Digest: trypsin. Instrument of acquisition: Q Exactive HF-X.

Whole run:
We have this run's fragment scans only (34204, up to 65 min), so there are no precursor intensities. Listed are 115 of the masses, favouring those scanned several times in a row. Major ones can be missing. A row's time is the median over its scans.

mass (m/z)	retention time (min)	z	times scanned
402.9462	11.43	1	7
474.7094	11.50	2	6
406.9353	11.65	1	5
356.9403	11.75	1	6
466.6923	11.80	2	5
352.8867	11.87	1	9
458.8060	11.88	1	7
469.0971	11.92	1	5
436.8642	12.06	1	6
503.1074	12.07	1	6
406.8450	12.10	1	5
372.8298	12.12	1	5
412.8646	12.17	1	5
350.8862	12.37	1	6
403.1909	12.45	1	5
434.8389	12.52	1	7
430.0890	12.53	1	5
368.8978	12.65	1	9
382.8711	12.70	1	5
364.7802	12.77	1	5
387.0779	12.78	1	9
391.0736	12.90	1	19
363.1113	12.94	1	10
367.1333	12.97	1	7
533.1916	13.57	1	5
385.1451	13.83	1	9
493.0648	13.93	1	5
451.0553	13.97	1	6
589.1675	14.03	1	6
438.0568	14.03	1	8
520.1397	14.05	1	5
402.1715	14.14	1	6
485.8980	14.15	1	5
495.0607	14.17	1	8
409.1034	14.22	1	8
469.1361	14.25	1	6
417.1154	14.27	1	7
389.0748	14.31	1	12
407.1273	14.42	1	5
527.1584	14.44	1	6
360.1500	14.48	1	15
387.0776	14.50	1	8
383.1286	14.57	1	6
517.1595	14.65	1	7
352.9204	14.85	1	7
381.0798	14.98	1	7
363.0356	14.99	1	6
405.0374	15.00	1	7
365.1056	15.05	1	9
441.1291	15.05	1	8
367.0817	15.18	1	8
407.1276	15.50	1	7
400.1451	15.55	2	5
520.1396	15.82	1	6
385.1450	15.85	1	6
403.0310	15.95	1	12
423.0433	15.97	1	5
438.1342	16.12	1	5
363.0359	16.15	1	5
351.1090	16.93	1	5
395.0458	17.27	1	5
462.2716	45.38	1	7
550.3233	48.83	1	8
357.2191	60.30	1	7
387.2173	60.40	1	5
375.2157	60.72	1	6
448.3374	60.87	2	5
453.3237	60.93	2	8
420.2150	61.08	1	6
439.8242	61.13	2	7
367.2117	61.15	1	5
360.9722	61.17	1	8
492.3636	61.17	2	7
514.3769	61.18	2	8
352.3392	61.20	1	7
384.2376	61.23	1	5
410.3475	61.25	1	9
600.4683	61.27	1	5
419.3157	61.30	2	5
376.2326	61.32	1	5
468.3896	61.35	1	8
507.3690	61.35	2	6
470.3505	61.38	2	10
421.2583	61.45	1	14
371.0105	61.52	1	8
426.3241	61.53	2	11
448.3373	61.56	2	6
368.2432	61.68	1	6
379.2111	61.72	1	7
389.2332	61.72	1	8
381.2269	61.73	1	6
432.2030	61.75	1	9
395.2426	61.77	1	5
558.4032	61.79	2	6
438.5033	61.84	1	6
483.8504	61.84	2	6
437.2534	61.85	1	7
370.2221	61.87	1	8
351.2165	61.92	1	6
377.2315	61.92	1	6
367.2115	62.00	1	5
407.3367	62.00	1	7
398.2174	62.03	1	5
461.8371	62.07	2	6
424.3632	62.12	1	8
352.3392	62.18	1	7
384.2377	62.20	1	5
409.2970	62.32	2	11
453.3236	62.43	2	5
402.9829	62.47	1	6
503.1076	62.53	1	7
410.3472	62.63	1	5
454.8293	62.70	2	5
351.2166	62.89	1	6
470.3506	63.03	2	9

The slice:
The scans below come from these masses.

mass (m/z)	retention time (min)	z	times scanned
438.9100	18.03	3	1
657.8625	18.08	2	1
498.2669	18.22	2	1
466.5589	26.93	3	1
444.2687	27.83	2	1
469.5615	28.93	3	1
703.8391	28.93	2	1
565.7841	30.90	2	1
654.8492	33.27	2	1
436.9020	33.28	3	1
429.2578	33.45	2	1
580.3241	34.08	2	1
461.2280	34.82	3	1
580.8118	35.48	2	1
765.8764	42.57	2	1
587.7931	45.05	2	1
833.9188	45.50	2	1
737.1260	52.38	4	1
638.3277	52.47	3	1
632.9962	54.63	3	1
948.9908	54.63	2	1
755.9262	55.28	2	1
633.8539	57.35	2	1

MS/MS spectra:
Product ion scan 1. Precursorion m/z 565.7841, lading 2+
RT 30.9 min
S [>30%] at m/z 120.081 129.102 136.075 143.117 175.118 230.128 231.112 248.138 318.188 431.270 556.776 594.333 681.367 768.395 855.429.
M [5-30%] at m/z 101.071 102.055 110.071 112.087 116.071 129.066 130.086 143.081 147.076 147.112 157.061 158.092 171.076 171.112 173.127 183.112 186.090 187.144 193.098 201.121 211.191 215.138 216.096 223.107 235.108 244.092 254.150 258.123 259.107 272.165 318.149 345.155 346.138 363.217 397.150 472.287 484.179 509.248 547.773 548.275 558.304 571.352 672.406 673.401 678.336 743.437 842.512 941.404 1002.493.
Peak assignments: none made
Candidate: unassigned

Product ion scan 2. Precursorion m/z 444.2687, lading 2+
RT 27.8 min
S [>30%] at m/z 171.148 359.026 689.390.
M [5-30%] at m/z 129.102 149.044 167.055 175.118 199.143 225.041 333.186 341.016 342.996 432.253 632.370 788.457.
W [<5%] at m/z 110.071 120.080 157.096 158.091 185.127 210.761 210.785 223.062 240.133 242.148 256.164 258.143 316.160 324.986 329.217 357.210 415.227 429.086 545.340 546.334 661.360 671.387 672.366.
Peak assignments:
* 175.118 = y1+
* 333.186 = y3+
* 432.253 = y4+
* 545.340 = y5+
* 632.370 = y6+
* 689.390 = y7+
* 788.457 = y8+
* 199.143 = b2+
* 256.164 = b3+
* 158.091 = y1-NH3+
* 316.160 = y3-NH3+
* 415.227 = y4-NH3+
* 672.366 = y7-NH3+
* 171.148 = a2+
* 129.102 = internal-VG-CO
* 157.096 = internal-VG
* 240.133 = internal-GSL-H2O
* 258.143 = internal-GSL
* 357.210 = internal-VGSL
Candidate: VVGSLVGTR, probability 99%

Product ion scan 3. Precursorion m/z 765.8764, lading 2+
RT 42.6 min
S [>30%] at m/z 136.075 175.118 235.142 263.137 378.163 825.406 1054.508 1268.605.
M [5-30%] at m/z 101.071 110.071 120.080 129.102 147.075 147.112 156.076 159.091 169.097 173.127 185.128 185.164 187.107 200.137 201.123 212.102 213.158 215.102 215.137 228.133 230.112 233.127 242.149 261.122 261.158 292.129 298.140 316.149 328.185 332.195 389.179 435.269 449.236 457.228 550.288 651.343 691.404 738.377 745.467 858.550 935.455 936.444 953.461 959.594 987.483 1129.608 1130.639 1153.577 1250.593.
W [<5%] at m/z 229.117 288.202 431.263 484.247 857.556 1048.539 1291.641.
Peak assignments:
* 175.118 = y1+
* 288.202 = y2+
* 435.269 = y3+
* 651.343 = y5+
* 738.377 = y6+
* 825.406 = y7+
* 953.461 = y8+
* 1054.508 = y9+
* 1153.577 = y10+
* 1268.605 = y11+
* 263.137 = b2+
* 378.163 = b3+
* 935.455 = y8-H2O+
* 936.444 = y8-NH3+
* 1250.593 = y11-H2O+
* 235.142 = a2+
* 173.127 = internal-VT-CO
* 187.107 = internal-VD-CO
* 201.123 = internal-VT
* 212.102 = internal-TQ-H2O
* 215.102 = internal-VD
* 230.112 = internal-TQ
* 261.158 = internal-FL
* 298.140 = internal-DVT-H2O
* 316.149 = internal-DVT
* 101.071 = imm Q
* 120.080 = imm F
* 136.075 = imm Y
Candidate: YVDVTQSSTDFLR, probability 99%

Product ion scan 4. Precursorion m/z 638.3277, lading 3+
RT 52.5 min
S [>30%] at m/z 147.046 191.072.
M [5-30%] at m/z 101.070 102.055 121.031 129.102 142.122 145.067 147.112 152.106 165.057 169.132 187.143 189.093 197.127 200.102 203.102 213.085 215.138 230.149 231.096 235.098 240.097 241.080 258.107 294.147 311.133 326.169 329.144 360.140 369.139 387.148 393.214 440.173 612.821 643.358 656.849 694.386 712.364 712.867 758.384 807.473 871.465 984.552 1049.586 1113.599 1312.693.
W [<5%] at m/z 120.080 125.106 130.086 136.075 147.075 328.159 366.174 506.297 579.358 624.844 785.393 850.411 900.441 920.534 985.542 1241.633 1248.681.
Peak assignments:
* 147.112 = y1+
* 294.147 = y2+
* 393.214 = y3+
* 506.297 = y4+
* 643.358 = y5+
* 758.384 = y6+
* 871.465 = y7+
* 984.552 = y8+
* 1113.599 = y9+
* 1241.633 = y10+
* 1312.693 = y11+
* 656.849 = y11++
* 785.393 = y13++
* 900.441 = y15++
* 215.138 = b2+
* 129.102 = y1-H2O+
* 130.086 = y1-NH3+
* 230.149 = y2-CH4SO+
* 579.358 = y5-CH4SO+
* 694.386 = y6-CH4SO+
* 807.473 = y7-CH4SO+
* 612.821 = y10-NH3++
* 1248.681 = y11-CH4SO+
* 624.844 = y11-CH4SO++
* 712.364 = y12-NH3++
* 197.127 = b2-H2O+
* 326.169 = b3-H2O+
* 187.143 = a2+
* 311.133 = internal-EQA-H2O
* 328.159 = internal-QAQ
* 329.144 = internal-EQA
* 360.140 = internal-TEE
* 366.174 = internal-IDH
* 369.139 = internal-EEQ-H2O
* 387.148 = internal-EEQ
* 101.070 = imm Q
* 102.055 = imm E
* 712.867 = y12-NH3++ isotope
Candidate: LTEEQAQELIDHLVM[+15.9949]K, probability 99%

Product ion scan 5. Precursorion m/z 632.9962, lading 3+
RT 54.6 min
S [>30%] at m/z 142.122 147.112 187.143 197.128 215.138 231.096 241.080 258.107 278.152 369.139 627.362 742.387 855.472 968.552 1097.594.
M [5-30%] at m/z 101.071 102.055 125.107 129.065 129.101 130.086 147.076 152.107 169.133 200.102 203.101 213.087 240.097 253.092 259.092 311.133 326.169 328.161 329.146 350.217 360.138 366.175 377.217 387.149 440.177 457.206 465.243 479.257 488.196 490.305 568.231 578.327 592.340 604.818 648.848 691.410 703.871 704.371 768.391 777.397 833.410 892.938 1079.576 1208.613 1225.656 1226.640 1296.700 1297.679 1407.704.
Compared with scan 4, the neutral mass is about 15.99 Da lighter. The peaks in common include scan 4's b2+ and y1+. Moved by the same mass: that scan's y2+ to 278.152, y3+ to 377.217, y4+ to 490.305, y5+ to 627.362, y6+ to 742.387.
Peak assignments:
* 147.112 = y1+
* 278.152 = y2+
* 377.217 = y3+
* 490.305 = y4+
* 627.362 = y5+
* 742.387 = y6+
* 855.472 = y7+
* 968.552 = y8+
* 1097.594 = y9+
* 1225.656 = y10+
* 1296.700 = y11+
* 648.848 = y11++
* 777.397 = y13++
* 215.138 = b2+
* 129.101 = y1-H2O+
* 130.086 = y1-NH3+
* 1079.576 = y9-H2O+
* 1208.613 = y10-NH3+
* 604.818 = y10-NH3++
* 703.871 = y12-H2O++
* 704.371 = y12-NH3++
* 768.391 = y13-H2O++
* 833.410 = y14-NH3++
* 197.128 = b2-H2O+
* 326.169 = b3-H2O+
* 187.143 = a2+
* 200.102 = internal-QA
* 203.101 = internal-TE-CO
* 213.087 = internal-TE-H2O
* 231.096 = internal-TE
* 240.097 = internal-EQ-H2O
* 241.080 = internal-EE-H2O
* 253.092 = internal-DH
* 258.107 = internal-EQ
* 259.092 = internal-EE
* 311.133 = internal-EQA-H2O
* 328.161 = internal-QAQ
* 329.146 = internal-EQA
* 350.217 = internal-HLV
* 360.138 = internal-TEE
* 366.175 = internal-IDH
* 369.139 = internal-EEQ-H2O
* 387.149 = internal-EEQ
* 465.243 = internal-DHLV
* 479.257 = internal-LIDH
* 488.196 = internal-TEEQ
* 101.071 = imm Q
* 102.055 = imm E
Candidate: LTEEQAQELIDHLVMK, probability 99%

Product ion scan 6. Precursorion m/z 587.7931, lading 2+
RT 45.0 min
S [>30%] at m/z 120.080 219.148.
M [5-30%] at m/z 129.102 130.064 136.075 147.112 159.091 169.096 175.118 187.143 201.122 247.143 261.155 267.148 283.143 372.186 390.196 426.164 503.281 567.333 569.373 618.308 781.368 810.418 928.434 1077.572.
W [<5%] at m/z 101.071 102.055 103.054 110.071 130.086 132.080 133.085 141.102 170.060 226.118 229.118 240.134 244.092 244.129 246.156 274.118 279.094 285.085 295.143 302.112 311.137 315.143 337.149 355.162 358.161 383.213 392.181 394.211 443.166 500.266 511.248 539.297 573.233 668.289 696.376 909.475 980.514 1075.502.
Peak assignments:
* 147.112 = y1+
* 261.155 = y2+
* 390.196 = y3+
* 503.281 = y4+
* 618.308 = y5+
* 781.368 = y6+
* 928.434 = y7+
* 1075.502 = y8+
* 247.143 = b2+
* 394.211 = b3+
* 129.102 = y1-H2O+
* 130.086 = y1-NH3+
* 244.129 = y2-NH3+
* 372.186 = y3-H2O+
* 219.148 = a2+
* 201.122 = internal-DI-CO
* 229.118 = internal-DI
* 244.092 = internal-EN
* 267.148 = internal-FF-CO
* 279.094 = internal-YD
* 283.143 = internal-FY-CO
* 295.143 = internal-FF
* 311.137 = internal-FY
* 358.161 = internal-DIE
* 392.181 = internal-YDI
* 426.164 = internal-FYD
* 573.233 = internal-FFYD
* 102.055 = imm E
* 120.080 = imm F
* 136.075 = imm Y
Candidate: VFFYDIENK, probability 99%
Probable co-eluting peptide: WDWQAPAVNEALHAR, charge 3, m/z 588.63; its peaks: y1+ 175.118, y2+ 246.156, b2+ 302.112, y3+ 383.213, y5+ 567.333, y6+ 696.376, y7+ 810.418, y10+ 1077.572

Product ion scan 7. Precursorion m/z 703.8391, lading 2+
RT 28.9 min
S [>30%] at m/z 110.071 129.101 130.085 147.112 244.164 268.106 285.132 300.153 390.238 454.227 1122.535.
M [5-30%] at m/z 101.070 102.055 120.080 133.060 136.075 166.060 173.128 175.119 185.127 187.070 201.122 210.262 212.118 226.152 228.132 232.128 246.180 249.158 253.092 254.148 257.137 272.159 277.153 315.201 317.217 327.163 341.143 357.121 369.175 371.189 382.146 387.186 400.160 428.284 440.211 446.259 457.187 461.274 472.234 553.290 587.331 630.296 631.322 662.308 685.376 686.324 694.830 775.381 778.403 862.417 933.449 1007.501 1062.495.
Peak assignments:
* 147.112 = y1+
* 246.180 = y2+
* 317.217 = y3+
* 446.259 = y4+
* 778.403 = y7+
* 1007.501 = y10+
* 1122.535 = y11+
* 630.296 = y12++
* 285.132 = b2+
* 400.160 = b3+
* 129.101 = y1-H2O+
* 130.085 = y1-NH3+
* 382.146 = b3-H2O+
* 257.137 = a2+
* 694.830 = precursor-H2O++
* 300.153 = internal-EAV
* 371.189 = internal-AEAV
* 102.055 = imm E
* 110.071 = imm H
* 120.080 = imm F
Candidate: FHDGTAFNAEAVK, probability 99%

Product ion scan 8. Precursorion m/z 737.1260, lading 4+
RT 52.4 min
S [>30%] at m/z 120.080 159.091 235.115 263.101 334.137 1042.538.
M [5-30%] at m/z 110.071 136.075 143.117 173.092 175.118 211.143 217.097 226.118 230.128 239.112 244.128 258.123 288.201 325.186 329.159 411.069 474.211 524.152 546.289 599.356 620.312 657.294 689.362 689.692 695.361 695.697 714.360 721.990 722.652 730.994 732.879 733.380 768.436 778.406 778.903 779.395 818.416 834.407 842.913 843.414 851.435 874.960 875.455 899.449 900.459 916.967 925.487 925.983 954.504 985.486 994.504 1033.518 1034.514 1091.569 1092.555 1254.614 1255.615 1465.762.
Peak assignments:
* 175.118 = y1+
* 288.201 = y2+
* 768.436 = y6+
* 954.504 = y7+
* 1091.569 = y8+
* 546.289 = y8++
* 1254.614 = y9+
* 732.879 = y11++
* 818.416 = y13++
* 874.960 = y14++
* 925.487 = y15++
* 1042.538 = y17++
* 695.361 = y17+++
* 263.101 = b2+
* 334.137 = b3+
* 325.186 = y5-H2O++
* 916.967 = y15-NH3++
* 985.486 = y16-NH3++
* 173.092 = internal-AT
* 211.143 = internal-PL
* 226.118 = internal-AAT-H2O
* 230.128 = internal-AW-CO
* 235.115 = internal-PH
* 239.112 = internal-HT
* 244.128 = internal-AAT
* 258.123 = internal-AW
* 329.159 = internal-AWA
* 620.312 = internal-PHTIGN
* 110.071 = imm H
* 120.080 = imm F
* 136.075 = imm Y
* 159.091 = imm W
* 695.697 = y17+++ isotope
* 733.380 = y11++ isotope
* 875.455 = y14++ isotope
* 925.983 = y15++ isotope
* 1255.615 = y9+ isotope
Candidate: FDAWAATVPHTIGNPLYHWTHLELR, probability 99%

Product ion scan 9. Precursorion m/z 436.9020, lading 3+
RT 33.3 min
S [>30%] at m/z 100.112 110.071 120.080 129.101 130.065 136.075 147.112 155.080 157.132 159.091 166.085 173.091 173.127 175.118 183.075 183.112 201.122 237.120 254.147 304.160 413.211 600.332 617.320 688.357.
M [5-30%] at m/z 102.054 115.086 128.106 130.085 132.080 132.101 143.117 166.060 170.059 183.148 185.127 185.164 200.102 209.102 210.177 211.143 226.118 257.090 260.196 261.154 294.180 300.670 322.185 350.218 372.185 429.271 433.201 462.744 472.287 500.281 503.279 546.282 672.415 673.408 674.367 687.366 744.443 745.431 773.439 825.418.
Peak assignments:
* 175.118 = y1+
* 304.160 = y2+
* 433.201 = y3+
* 546.282 = y4+
* 617.320 = y5+
* 688.357 = y6+
* 825.418 = y7+
* 413.211 = y7++
* 462.744 = y8++
* 183.075 = b2-H2O+
* 102.054 = a1+
* 173.091 = a2+
* 350.218 = internal-LVH
* 110.071 = imm H
Candidate: EAALVHAALEER, probability 99%

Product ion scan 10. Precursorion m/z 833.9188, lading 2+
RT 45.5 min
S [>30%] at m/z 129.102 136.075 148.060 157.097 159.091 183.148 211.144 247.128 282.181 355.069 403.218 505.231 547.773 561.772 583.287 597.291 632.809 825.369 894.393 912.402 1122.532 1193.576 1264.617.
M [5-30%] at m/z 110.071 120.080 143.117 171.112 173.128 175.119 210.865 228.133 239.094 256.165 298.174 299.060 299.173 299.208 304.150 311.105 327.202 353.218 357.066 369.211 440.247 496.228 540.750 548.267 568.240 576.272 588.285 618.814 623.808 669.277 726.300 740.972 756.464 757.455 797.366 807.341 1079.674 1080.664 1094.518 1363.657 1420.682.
Peak assignments:
* 148.060 = y1+
* 247.128 = y2+
* 304.150 = y3+
* 403.218 = y4+
* 568.240 = b5+
* 669.277 = b6+
* 726.300 = b7+
* 825.369 = b8+
* 912.402 = b9+
* 505.231 = b10++
* 1122.532 = b11+
* 561.772 = b11++
* 1193.576 = b12+
* 597.291 = b12++
* 1264.617 = b13+
* 632.809 = b13++
* 894.393 = b9-H2O+
* 496.228 = b10-H2O++
* 588.285 = b12-H2O++
* 623.808 = b13-H2O++
* 173.128 = a2+
* 129.102 = internal-GV-CO
* 143.117 = internal-AV-CO
* 157.097 = internal-GV
* 171.112 = internal-AV
* 183.148 = internal-PL-CO
* 211.144 = internal-PL
* 228.133 = internal-AVG
* 256.165 = internal-LAA
* 282.181 = internal-PLA
* 298.174 = internal-SPL
* 327.202 = internal-AVGV
* 353.218 = internal-PLAA
* 369.211 = internal-SPLA
* 110.071 = imm H
Candidate: LSDHDTGVSPLAAVGVE, probability 99%

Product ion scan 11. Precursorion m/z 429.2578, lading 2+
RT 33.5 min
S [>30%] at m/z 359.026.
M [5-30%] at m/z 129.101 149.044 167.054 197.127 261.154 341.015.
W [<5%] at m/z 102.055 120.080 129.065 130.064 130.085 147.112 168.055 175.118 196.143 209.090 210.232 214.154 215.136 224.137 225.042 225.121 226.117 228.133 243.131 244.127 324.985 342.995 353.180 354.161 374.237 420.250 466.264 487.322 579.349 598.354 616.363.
Peak assignments:
* 147.112 = y1+
* 261.154 = y2+
* 374.237 = y3+
* 487.322 = y4+
* 616.363 = y5+
* 129.101 = y1-H2O+
* 130.085 = y1-NH3+
* 244.127 = y2-NH3+
* 598.354 = y5-H2O+
* 224.137 = b2-H2O+
* 225.121 = b2-NH3+
* 353.180 = b3-H2O+
* 354.161 = b3-NH3+
* 466.264 = b4-H2O+
* 579.349 = b5-H2O+
* 214.154 = a2+
* 420.250 = precursor-H2O++
* 102.055 = imm E
Candidate: QIELLNK, probability 98%

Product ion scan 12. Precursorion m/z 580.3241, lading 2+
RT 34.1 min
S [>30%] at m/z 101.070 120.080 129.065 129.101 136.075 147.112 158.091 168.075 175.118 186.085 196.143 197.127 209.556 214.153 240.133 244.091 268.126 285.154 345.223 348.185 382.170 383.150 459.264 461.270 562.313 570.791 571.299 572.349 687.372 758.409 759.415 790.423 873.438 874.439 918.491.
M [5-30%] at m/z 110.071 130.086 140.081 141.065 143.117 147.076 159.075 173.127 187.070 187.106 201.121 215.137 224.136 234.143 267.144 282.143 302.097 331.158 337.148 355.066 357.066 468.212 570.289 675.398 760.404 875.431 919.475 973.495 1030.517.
Peak assignments:
* 147.112 = y1+
* 234.143 = y2+
* 348.185 = y3+
* 461.270 = y4+
* 562.313 = y5+
* 675.398 = y6+
* 790.423 = y7+
* 918.491 = y9+
* 129.101 = y1-H2O+
* 130.086 = y1-NH3+
* 331.158 = y3-NH3+
* 224.136 = b2-H2O+
* 282.143 = b3-NH3+
* 101.070 = a1+
* 214.153 = a2+
* 244.091 = internal-GAD
Candidate: QIGADLTINSK, probability 90%
Probable co-eluting peptide: QGVDADINGLR, charge 2, m/z 579.30; its peaks: y1+ 175.118, b2+ 186.085, b3+ 285.154, y3+ 345.223, y4+ 459.264, y5+ 572.349, y6+ 687.372, y7+ 758.409, y8+ 873.438

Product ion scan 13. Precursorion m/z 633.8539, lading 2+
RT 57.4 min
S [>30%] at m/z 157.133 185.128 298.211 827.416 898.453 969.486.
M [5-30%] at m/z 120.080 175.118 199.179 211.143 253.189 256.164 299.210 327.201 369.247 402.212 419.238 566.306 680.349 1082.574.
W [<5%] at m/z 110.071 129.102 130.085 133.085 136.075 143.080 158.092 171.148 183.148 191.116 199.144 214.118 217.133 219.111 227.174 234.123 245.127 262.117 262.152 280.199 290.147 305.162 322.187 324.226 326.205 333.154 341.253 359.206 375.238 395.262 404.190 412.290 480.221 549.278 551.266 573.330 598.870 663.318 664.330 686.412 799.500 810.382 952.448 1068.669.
Peak assignments:
* 175.118 = y1+
* 322.187 = y2+
* 419.238 = y3+
* 566.306 = y4+
* 680.349 = y5+
* 827.416 = y6+
* 898.453 = y7+
* 969.486 = y8+
* 1082.574 = y9+
* 185.128 = b2+
* 298.211 = b3+
* 369.247 = b4+
* 158.092 = y1-NH3+
* 305.162 = y2-NH3+
* 402.212 = y3-NH3+
* 549.278 = y4-NH3+
* 663.318 = y5-NH3+
* 810.382 = y6-NH3+
* 280.199 = b3-H2O+
* 157.133 = a2+
* 341.253 = a4+
* 143.080 = internal-AA
* 191.116 = internal-AF-CO
* 199.179 = internal-LL-CO
* 217.133 = internal-FP-CO
* 219.111 = internal-AF
* 227.174 = internal-LL
* 234.123 = internal-FN-CO
* 245.127 = internal-FP
* 256.164 = internal-LAA
* 262.117 = internal-FN
* 290.147 = internal-AAF
* 333.154 = internal-AFN
* 404.190 = internal-AAFN
* 480.221 = internal-AFNF
* 120.080 = imm F
Candidate: ALLAAFNFPFR, probability 99%

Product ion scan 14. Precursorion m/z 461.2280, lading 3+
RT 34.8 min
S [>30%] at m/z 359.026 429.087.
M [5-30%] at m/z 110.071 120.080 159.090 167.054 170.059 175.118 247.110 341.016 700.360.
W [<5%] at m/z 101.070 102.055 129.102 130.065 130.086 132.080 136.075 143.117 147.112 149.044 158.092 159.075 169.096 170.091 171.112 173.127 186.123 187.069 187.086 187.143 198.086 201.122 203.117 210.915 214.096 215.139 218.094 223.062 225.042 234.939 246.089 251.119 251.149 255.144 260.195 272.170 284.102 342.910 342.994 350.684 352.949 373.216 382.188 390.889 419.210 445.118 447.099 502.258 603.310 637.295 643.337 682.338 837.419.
Peak assignments:
* 175.118 = y1+
* 272.170 = y2+
* 373.216 = y3+
* 502.258 = y4+
* 603.310 = y5+
* 700.360 = y6+
* 350.684 = y6++
* 837.419 = y7+
* 419.210 = y7++
* 158.092 = y1-NH3+
* 255.144 = y2-NH3+
* 284.102 = b2-NH3+
* 102.055 = imm E
* 110.071 = imm H
* 159.090 = imm W
Candidate: WNMLHPTETPR, probability 99%

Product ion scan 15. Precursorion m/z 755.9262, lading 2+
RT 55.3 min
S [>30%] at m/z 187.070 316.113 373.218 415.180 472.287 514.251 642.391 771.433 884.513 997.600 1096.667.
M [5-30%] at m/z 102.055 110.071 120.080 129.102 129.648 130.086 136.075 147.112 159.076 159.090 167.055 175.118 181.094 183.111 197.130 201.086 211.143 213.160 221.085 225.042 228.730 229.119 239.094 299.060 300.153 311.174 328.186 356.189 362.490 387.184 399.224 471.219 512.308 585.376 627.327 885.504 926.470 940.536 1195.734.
Peak assignments:
* 175.118 = y1+
* 373.218 = y3+
* 472.287 = y4+
* 642.391 = y6+
* 771.433 = y7+
* 884.513 = y8+
* 997.600 = y9+
* 1096.667 = y10+
* 1195.734 = y11+
* 187.070 = b2+
* 316.113 = b3+
* 415.180 = b4+
* 514.251 = b5+
* 627.327 = b6+
* 926.470 = b9+
* 356.189 = y3-NH3+
* 159.076 = a2+
* 387.184 = a4+
* 201.086 = internal-AE
* 213.160 = internal-VL
* 229.119 = internal-EV
* 300.153 = internal-AEV
* 328.186 = internal-EVV
* 399.224 = internal-AEVV
* 102.055 = imm E
Candidate: DAEVVLIEGLVPTR, probability 99%

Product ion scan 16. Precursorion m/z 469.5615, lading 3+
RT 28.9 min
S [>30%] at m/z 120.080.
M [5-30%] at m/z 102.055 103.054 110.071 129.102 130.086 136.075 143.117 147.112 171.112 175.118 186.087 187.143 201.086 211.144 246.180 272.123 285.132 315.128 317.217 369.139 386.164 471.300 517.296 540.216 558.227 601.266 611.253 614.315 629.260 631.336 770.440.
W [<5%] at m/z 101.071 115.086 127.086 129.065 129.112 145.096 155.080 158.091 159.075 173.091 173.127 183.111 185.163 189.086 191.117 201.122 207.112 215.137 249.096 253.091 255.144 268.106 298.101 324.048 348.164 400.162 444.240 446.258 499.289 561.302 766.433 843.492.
The same neutral mass as scan 7, in a different charge state and at about the same time. Shared peaks include scan 7's b2+, b3+, y1+, y2+, y3+ and y4+.
Peak assignments:
* 147.112 = y1+
* 246.180 = y2+
* 317.217 = y3+
* 446.258 = y4+
* 517.296 = y5+
* 631.336 = y6+
* 285.132 = b2+
* 400.162 = b3+
* 558.227 = b5+
* 629.260 = b6+
* 129.102 = y1-H2O+
* 130.086 = y1-NH3+
* 499.289 = y5-H2O+
* 614.315 = y6-NH3+
* 540.216 = b5-H2O+
* 611.253 = b6-H2O+
* 601.266 = a6+
* 143.117 = internal-AV-CO
* 145.096 = internal-TA-CO
* 155.080 = internal-TA-H2O
* 158.091 = internal-NA-CO
* 159.075 = internal-GT
* 171.112 = internal-AV
* 173.091 = internal-TA
* 186.087 = internal-NA
* 201.086 = internal-AE
* 253.091 = internal-HD
* 272.123 = internal-AEA
* 315.128 = internal-NAE
* 386.164 = internal-NAEA
* 102.055 = imm E
* 110.071 = imm H
* 120.080 = imm F
Candidate: FHDGTAFNAEAVK, probability 99%

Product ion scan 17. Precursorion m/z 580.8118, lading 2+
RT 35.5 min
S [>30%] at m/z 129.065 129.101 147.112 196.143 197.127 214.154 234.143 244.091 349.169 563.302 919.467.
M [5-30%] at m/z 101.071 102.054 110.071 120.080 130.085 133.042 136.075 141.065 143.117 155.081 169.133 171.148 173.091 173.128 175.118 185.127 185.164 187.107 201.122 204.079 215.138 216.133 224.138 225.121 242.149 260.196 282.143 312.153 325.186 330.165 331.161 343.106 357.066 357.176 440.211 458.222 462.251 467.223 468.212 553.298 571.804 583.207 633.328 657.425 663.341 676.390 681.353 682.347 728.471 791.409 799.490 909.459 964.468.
Relative to scan 12, this peptide measures about 0.98 Da heavier. Recurring here: scan 12's y1+ and y2+. Moved by the same mass: scan 12's y3+ to 349.169, y4+ to 462.251, y5+ to 563.302, y6+ to 676.390, y7+ to 791.409.
Peak assignments:
* 147.112 = y1+
* 234.143 = y2+
* 349.169 = y3+
* 462.251 = y4+
* 563.302 = y5+
* 676.390 = y6+
* 791.409 = y7+
* 919.467 = y9+
* 242.149 = b2+
* 129.101 = y1-H2O+
* 130.085 = y1-NH3+
* 216.133 = y2-H2O+
* 331.161 = y3-H2O+
* 224.138 = b2-H2O+
* 225.121 = b2-NH3+
* 282.143 = b3-NH3+
* 467.223 = b5-H2O+
* 681.353 = b7-H2O+
* 909.459 = b9-H2O+
* 101.071 = a1+
* 214.154 = a2+
* 571.804 = precursor-H2O++
* 129.065 = internal-GA
* 197.127 = internal-LT-H2O
* 215.138 = internal-LT
* 244.091 = internal-GAD
* 312.153 = internal-DLT-H2O
* 330.165 = internal-DLT
* 357.176 = internal-IGAD
Candidate: QIGADLTIN[+0.9840]SK, probability 99%

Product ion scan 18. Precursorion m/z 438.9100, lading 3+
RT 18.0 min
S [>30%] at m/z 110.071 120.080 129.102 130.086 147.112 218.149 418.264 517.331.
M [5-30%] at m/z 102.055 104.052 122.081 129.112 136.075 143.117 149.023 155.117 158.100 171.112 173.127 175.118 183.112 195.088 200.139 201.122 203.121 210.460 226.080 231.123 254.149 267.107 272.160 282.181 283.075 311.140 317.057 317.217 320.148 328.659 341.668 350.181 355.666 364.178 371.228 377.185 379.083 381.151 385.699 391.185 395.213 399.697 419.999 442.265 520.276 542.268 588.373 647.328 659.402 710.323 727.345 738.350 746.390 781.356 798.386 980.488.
Peak assignments:
* 147.112 = y1+
* 218.149 = y2+
* 317.217 = y3+
* 418.264 = y4+
* 517.331 = y5+
* 588.373 = y6+
* 659.402 = y7+
* 520.276 = y10++
* 542.268 = b4+
* 328.659 = b5++
* 727.345 = b6+
* 364.178 = b6++
* 798.386 = b7+
* 399.697 = b7++
* 129.102 = y1-H2O+
* 130.086 = y1-NH3+
* 200.139 = y2-H2O+
* 201.122 = y2-NH3+
* 395.213 = b3-H2O+
* 320.148 = b5-NH3++
* 710.323 = b6-NH3+
* 355.666 = b6-NH3++
* 781.356 = b7-NH3+
* 391.185 = b7-NH3++
* 980.488 = b9-H2O+
* 143.117 = internal-AV-CO
* 171.112 = internal-AV
* 254.149 = internal-AVT-H2O
* 267.107 = internal-HE
* 272.160 = internal-AVT
* 371.228 = internal-AVTV
* 381.151 = internal-HEN
* 102.055 = imm E
* 110.071 = imm H
* 120.080 = imm F
Candidate: FKHENAAVTVAK, probability 99%

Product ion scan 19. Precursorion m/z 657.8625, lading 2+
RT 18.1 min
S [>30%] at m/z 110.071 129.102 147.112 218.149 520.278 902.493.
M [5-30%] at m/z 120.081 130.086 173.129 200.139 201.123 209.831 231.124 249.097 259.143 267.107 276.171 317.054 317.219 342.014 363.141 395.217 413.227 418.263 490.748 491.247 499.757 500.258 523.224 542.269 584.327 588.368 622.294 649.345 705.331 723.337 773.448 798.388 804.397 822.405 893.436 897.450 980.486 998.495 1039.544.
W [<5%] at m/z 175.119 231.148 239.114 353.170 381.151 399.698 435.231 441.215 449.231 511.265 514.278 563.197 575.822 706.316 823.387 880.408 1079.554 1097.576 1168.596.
Same neutral mass as scan 18, at another charge and at about the same time. The peaks in common include scan 18's b7+, b7++, y1+, y2+, y3+, y4+, y6+ and y10++.
Peak assignments:
* 147.112 = y1+
* 218.149 = y2+
* 317.219 = y3+
* 418.263 = y4+
* 588.368 = y6+
* 773.448 = y8+
* 902.493 = y9+
* 1039.544 = y10+
* 520.278 = y10++
* 584.327 = y11++
* 276.171 = b2+
* 413.227 = b3+
* 542.269 = b4+
* 798.388 = b7+
* 399.698 = b7++
* 897.450 = b8+
* 449.231 = b8++
* 998.495 = b9+
* 499.757 = b9++
* 1097.576 = b10+
* 1168.596 = b11+
* 129.102 = y1-H2O+
* 130.086 = y1-NH3+
* 200.139 = y2-H2O+
* 201.123 = y2-NH3+
* 511.265 = y10-H2O++
* 259.143 = b2-NH3+
* 395.217 = b3-H2O+
* 980.486 = b9-H2O+
* 490.748 = b9-H2O++
* 491.247 = b9-NH3++
* 1079.554 = b10-H2O+
* 514.278 = a4+
* 649.345 = precursor-NH3++
* 239.114 = internal-HE-CO
* 249.097 = internal-HE-H2O
* 267.107 = internal-HE
* 363.141 = internal-HEN-H2O
* 381.151 = internal-HEN
* 110.071 = imm H
* 120.081 = imm F
* 500.258 = b9++ isotope
Candidate: FKHENAAVTVAK, probability 99%

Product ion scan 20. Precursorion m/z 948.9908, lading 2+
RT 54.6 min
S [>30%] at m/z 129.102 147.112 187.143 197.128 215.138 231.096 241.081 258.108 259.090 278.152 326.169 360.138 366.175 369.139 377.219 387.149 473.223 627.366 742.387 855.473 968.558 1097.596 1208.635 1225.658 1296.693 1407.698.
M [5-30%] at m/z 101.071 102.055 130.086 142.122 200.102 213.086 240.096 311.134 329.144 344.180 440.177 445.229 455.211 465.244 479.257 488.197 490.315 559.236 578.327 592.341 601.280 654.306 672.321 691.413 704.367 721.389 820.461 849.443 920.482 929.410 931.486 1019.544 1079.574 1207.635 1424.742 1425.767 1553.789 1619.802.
The same neutral mass as scan 5, in a different charge state and at about the same time. The peaks in common include scan 5's y3+, y5+, y6+, y7+, y8+, y9+, y10+ and y11+.
Peak assignments:
* 147.112 = y1+
* 278.152 = y2+
* 377.219 = y3+
* 627.366 = y5+
* 742.387 = y6+
* 855.473 = y7+
* 968.558 = y8+
* 1097.596 = y9+
* 1225.658 = y10+
* 1296.693 = y11+
* 1424.742 = y12+
* 1553.789 = y13+
* 215.138 = b2+
* 344.180 = b3+
* 473.223 = b4+
* 601.280 = b5+
* 672.321 = b6+
* 929.410 = b8+
* 1619.802 = b14+
* 129.102 = y1-H2O+
* 130.086 = y1-NH3+
* 1079.574 = y9-H2O+
* 1207.635 = y10-H2O+
* 1208.635 = y10-NH3+
* 704.367 = y12-NH3++
* 197.128 = b2-H2O+
* 326.169 = b3-H2O+
* 455.211 = b4-H2O+
* 654.306 = b6-H2O+
* 187.143 = a2+
* 445.229 = a4+
* 200.102 = internal-QA
* 213.086 = internal-TE-H2O
* 231.096 = internal-TE
* 240.096 = internal-EQ-H2O
* 241.081 = internal-EE-H2O
* 258.108 = internal-EQ
* 259.090 = internal-EE
* 311.134 = internal-EQA-H2O
* 329.144 = internal-EQA
* 360.138 = internal-TEE
* 366.175 = internal-IDH
* 369.139 = internal-EEQ-H2O
* 387.149 = internal-EEQ
* 465.244 = internal-DHLV
* 479.257 = internal-LIDH
* 488.197 = internal-TEEQ
* 101.071 = imm Q
* 102.055 = imm E
Candidate: LTEEQAQELIDHLVMK, probability 99%

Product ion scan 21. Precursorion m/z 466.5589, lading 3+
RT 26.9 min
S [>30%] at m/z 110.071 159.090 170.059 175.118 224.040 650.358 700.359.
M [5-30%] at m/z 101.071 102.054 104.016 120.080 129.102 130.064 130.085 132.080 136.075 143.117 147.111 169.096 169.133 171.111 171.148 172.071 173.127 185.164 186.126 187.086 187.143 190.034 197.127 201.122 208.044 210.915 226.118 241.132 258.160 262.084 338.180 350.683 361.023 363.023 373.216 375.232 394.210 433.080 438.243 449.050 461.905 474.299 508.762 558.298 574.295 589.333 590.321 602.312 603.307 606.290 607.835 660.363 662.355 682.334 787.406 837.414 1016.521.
Against scan 14, the neutral mass is about 15.99 Da heavier. The peaks in common include scan 14's y1+, y3+, y5+, y6+, y6++ and y7+.
Peak assignments:
* 175.118 = y1+
* 373.216 = y3+
* 603.307 = y5+
* 700.359 = y6+
* 350.683 = y6++
* 837.414 = y7+
* 606.290 = y10++
* 574.295 = y10-CH4SO++
* 102.054 = imm E
* 110.071 = imm H
* 159.090 = imm W
Candidate: WNM[+15.9949]LHPTETPR, probability 99%

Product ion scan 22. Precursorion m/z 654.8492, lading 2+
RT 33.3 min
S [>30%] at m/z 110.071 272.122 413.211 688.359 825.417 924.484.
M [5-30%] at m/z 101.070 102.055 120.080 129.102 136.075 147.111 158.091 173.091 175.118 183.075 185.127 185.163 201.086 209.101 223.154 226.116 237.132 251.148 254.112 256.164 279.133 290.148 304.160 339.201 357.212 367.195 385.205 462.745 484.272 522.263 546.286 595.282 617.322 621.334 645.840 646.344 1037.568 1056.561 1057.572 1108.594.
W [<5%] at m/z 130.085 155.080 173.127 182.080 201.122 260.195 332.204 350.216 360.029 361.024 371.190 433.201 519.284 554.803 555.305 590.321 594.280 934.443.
Same neutral mass as scan 9, in a different charge state and at about the same time. The peaks in common include scan 9's y2+, y3+, y4+, y5+, y6+, y7+, y7++ and y8++.
Peak assignments:
* 175.118 = y1+
* 304.160 = y2+
* 433.201 = y3+
* 546.286 = y4+
* 617.322 = y5+
* 688.359 = y6+
* 825.417 = y7+
* 413.211 = y7++
* 924.484 = y8+
* 462.745 = y8++
* 1037.568 = y9+
* 519.284 = y9++
* 1108.594 = y10+
* 554.803 = y10++
* 590.321 = y11++
* 201.086 = b2+
* 272.122 = b3+
* 385.205 = b4+
* 484.272 = b5+
* 621.334 = b6+
* 158.091 = y1-NH3+
* 183.075 = b2-H2O+
* 254.112 = b3-H2O+
* 367.195 = b4-H2O+
* 102.055 = a1+
* 173.091 = a2+
* 357.212 = a4+
* 645.840 = precursor-H2O++
* 185.127 = internal-AL
* 209.101 = internal-HA
* 237.132 = internal-VH
* 256.164 = internal-AAL
* 350.216 = internal-LVH
* 110.071 = imm H
* 555.305 = y10++ isotope
* 646.344 = precursor-H2O++ isotope
Candidate: EAALVHAALEER, probability 99%

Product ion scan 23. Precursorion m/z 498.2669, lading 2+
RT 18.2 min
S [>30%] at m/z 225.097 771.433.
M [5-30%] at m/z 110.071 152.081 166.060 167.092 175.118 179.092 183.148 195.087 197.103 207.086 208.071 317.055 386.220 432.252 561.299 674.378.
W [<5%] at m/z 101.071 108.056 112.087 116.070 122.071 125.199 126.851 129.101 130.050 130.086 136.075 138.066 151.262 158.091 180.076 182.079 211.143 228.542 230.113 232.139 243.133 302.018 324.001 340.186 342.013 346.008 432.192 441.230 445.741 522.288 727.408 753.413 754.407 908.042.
Peak assignments:
* 175.118 = y1+
* 232.139 = y2+
* 432.252 = y4+
* 561.299 = y5+
* 674.378 = y6+
* 771.433 = y7+
* 386.220 = y7++
* 225.097 = b2+
* 158.091 = y1-NH3+
* 754.407 = y7-NH3+
* 445.741 = y8-H2O++
* 207.086 = b2-H2O+
* 197.103 = a2+
* 183.148 = internal-PI-CO
* 211.143 = internal-PI
* 243.133 = internal-IE
* 340.186 = internal-PIE
* 441.230 = internal-PIET
* 110.071 = imm H
* 112.087 = imm R-NH3
Candidate: SHPIETVGR, probability 99%

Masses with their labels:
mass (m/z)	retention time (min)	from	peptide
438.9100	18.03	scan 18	FKHENAAVTVAK
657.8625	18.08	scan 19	FKHENAAVTVAK
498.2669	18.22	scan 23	SHPIETVGR
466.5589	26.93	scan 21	WNM[+15.9949]LHPTETPR
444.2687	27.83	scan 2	VVGSLVGTR
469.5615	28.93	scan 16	FHDGTAFNAEAVK
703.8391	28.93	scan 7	FHDGTAFNAEAVK
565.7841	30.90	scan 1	no label
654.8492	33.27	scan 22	EAALVHAALEER
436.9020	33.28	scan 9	EAALVHAALEER
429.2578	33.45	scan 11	QIELLNK
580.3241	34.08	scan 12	QIGADLTINSK
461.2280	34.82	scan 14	WNMLHPTETPR
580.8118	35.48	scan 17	QIGADLTIN[+0.9840]SK
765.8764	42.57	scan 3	YVDVTQSSTDFLR
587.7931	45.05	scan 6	VFFYDIENK
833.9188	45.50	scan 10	LSDHDTGVSPLAAVGVE
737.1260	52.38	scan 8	FDAWAATVPHTIGNPLYHWTHLELR
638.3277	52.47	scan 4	LTEEQAQELIDHLVM[+15.9949]K
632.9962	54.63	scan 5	LTEEQAQELIDHLVMK
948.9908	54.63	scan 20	LTEEQAQELIDHLVMK
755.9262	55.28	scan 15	DAEVVLIEGLVPTR
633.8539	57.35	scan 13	ALLAAFNFPFR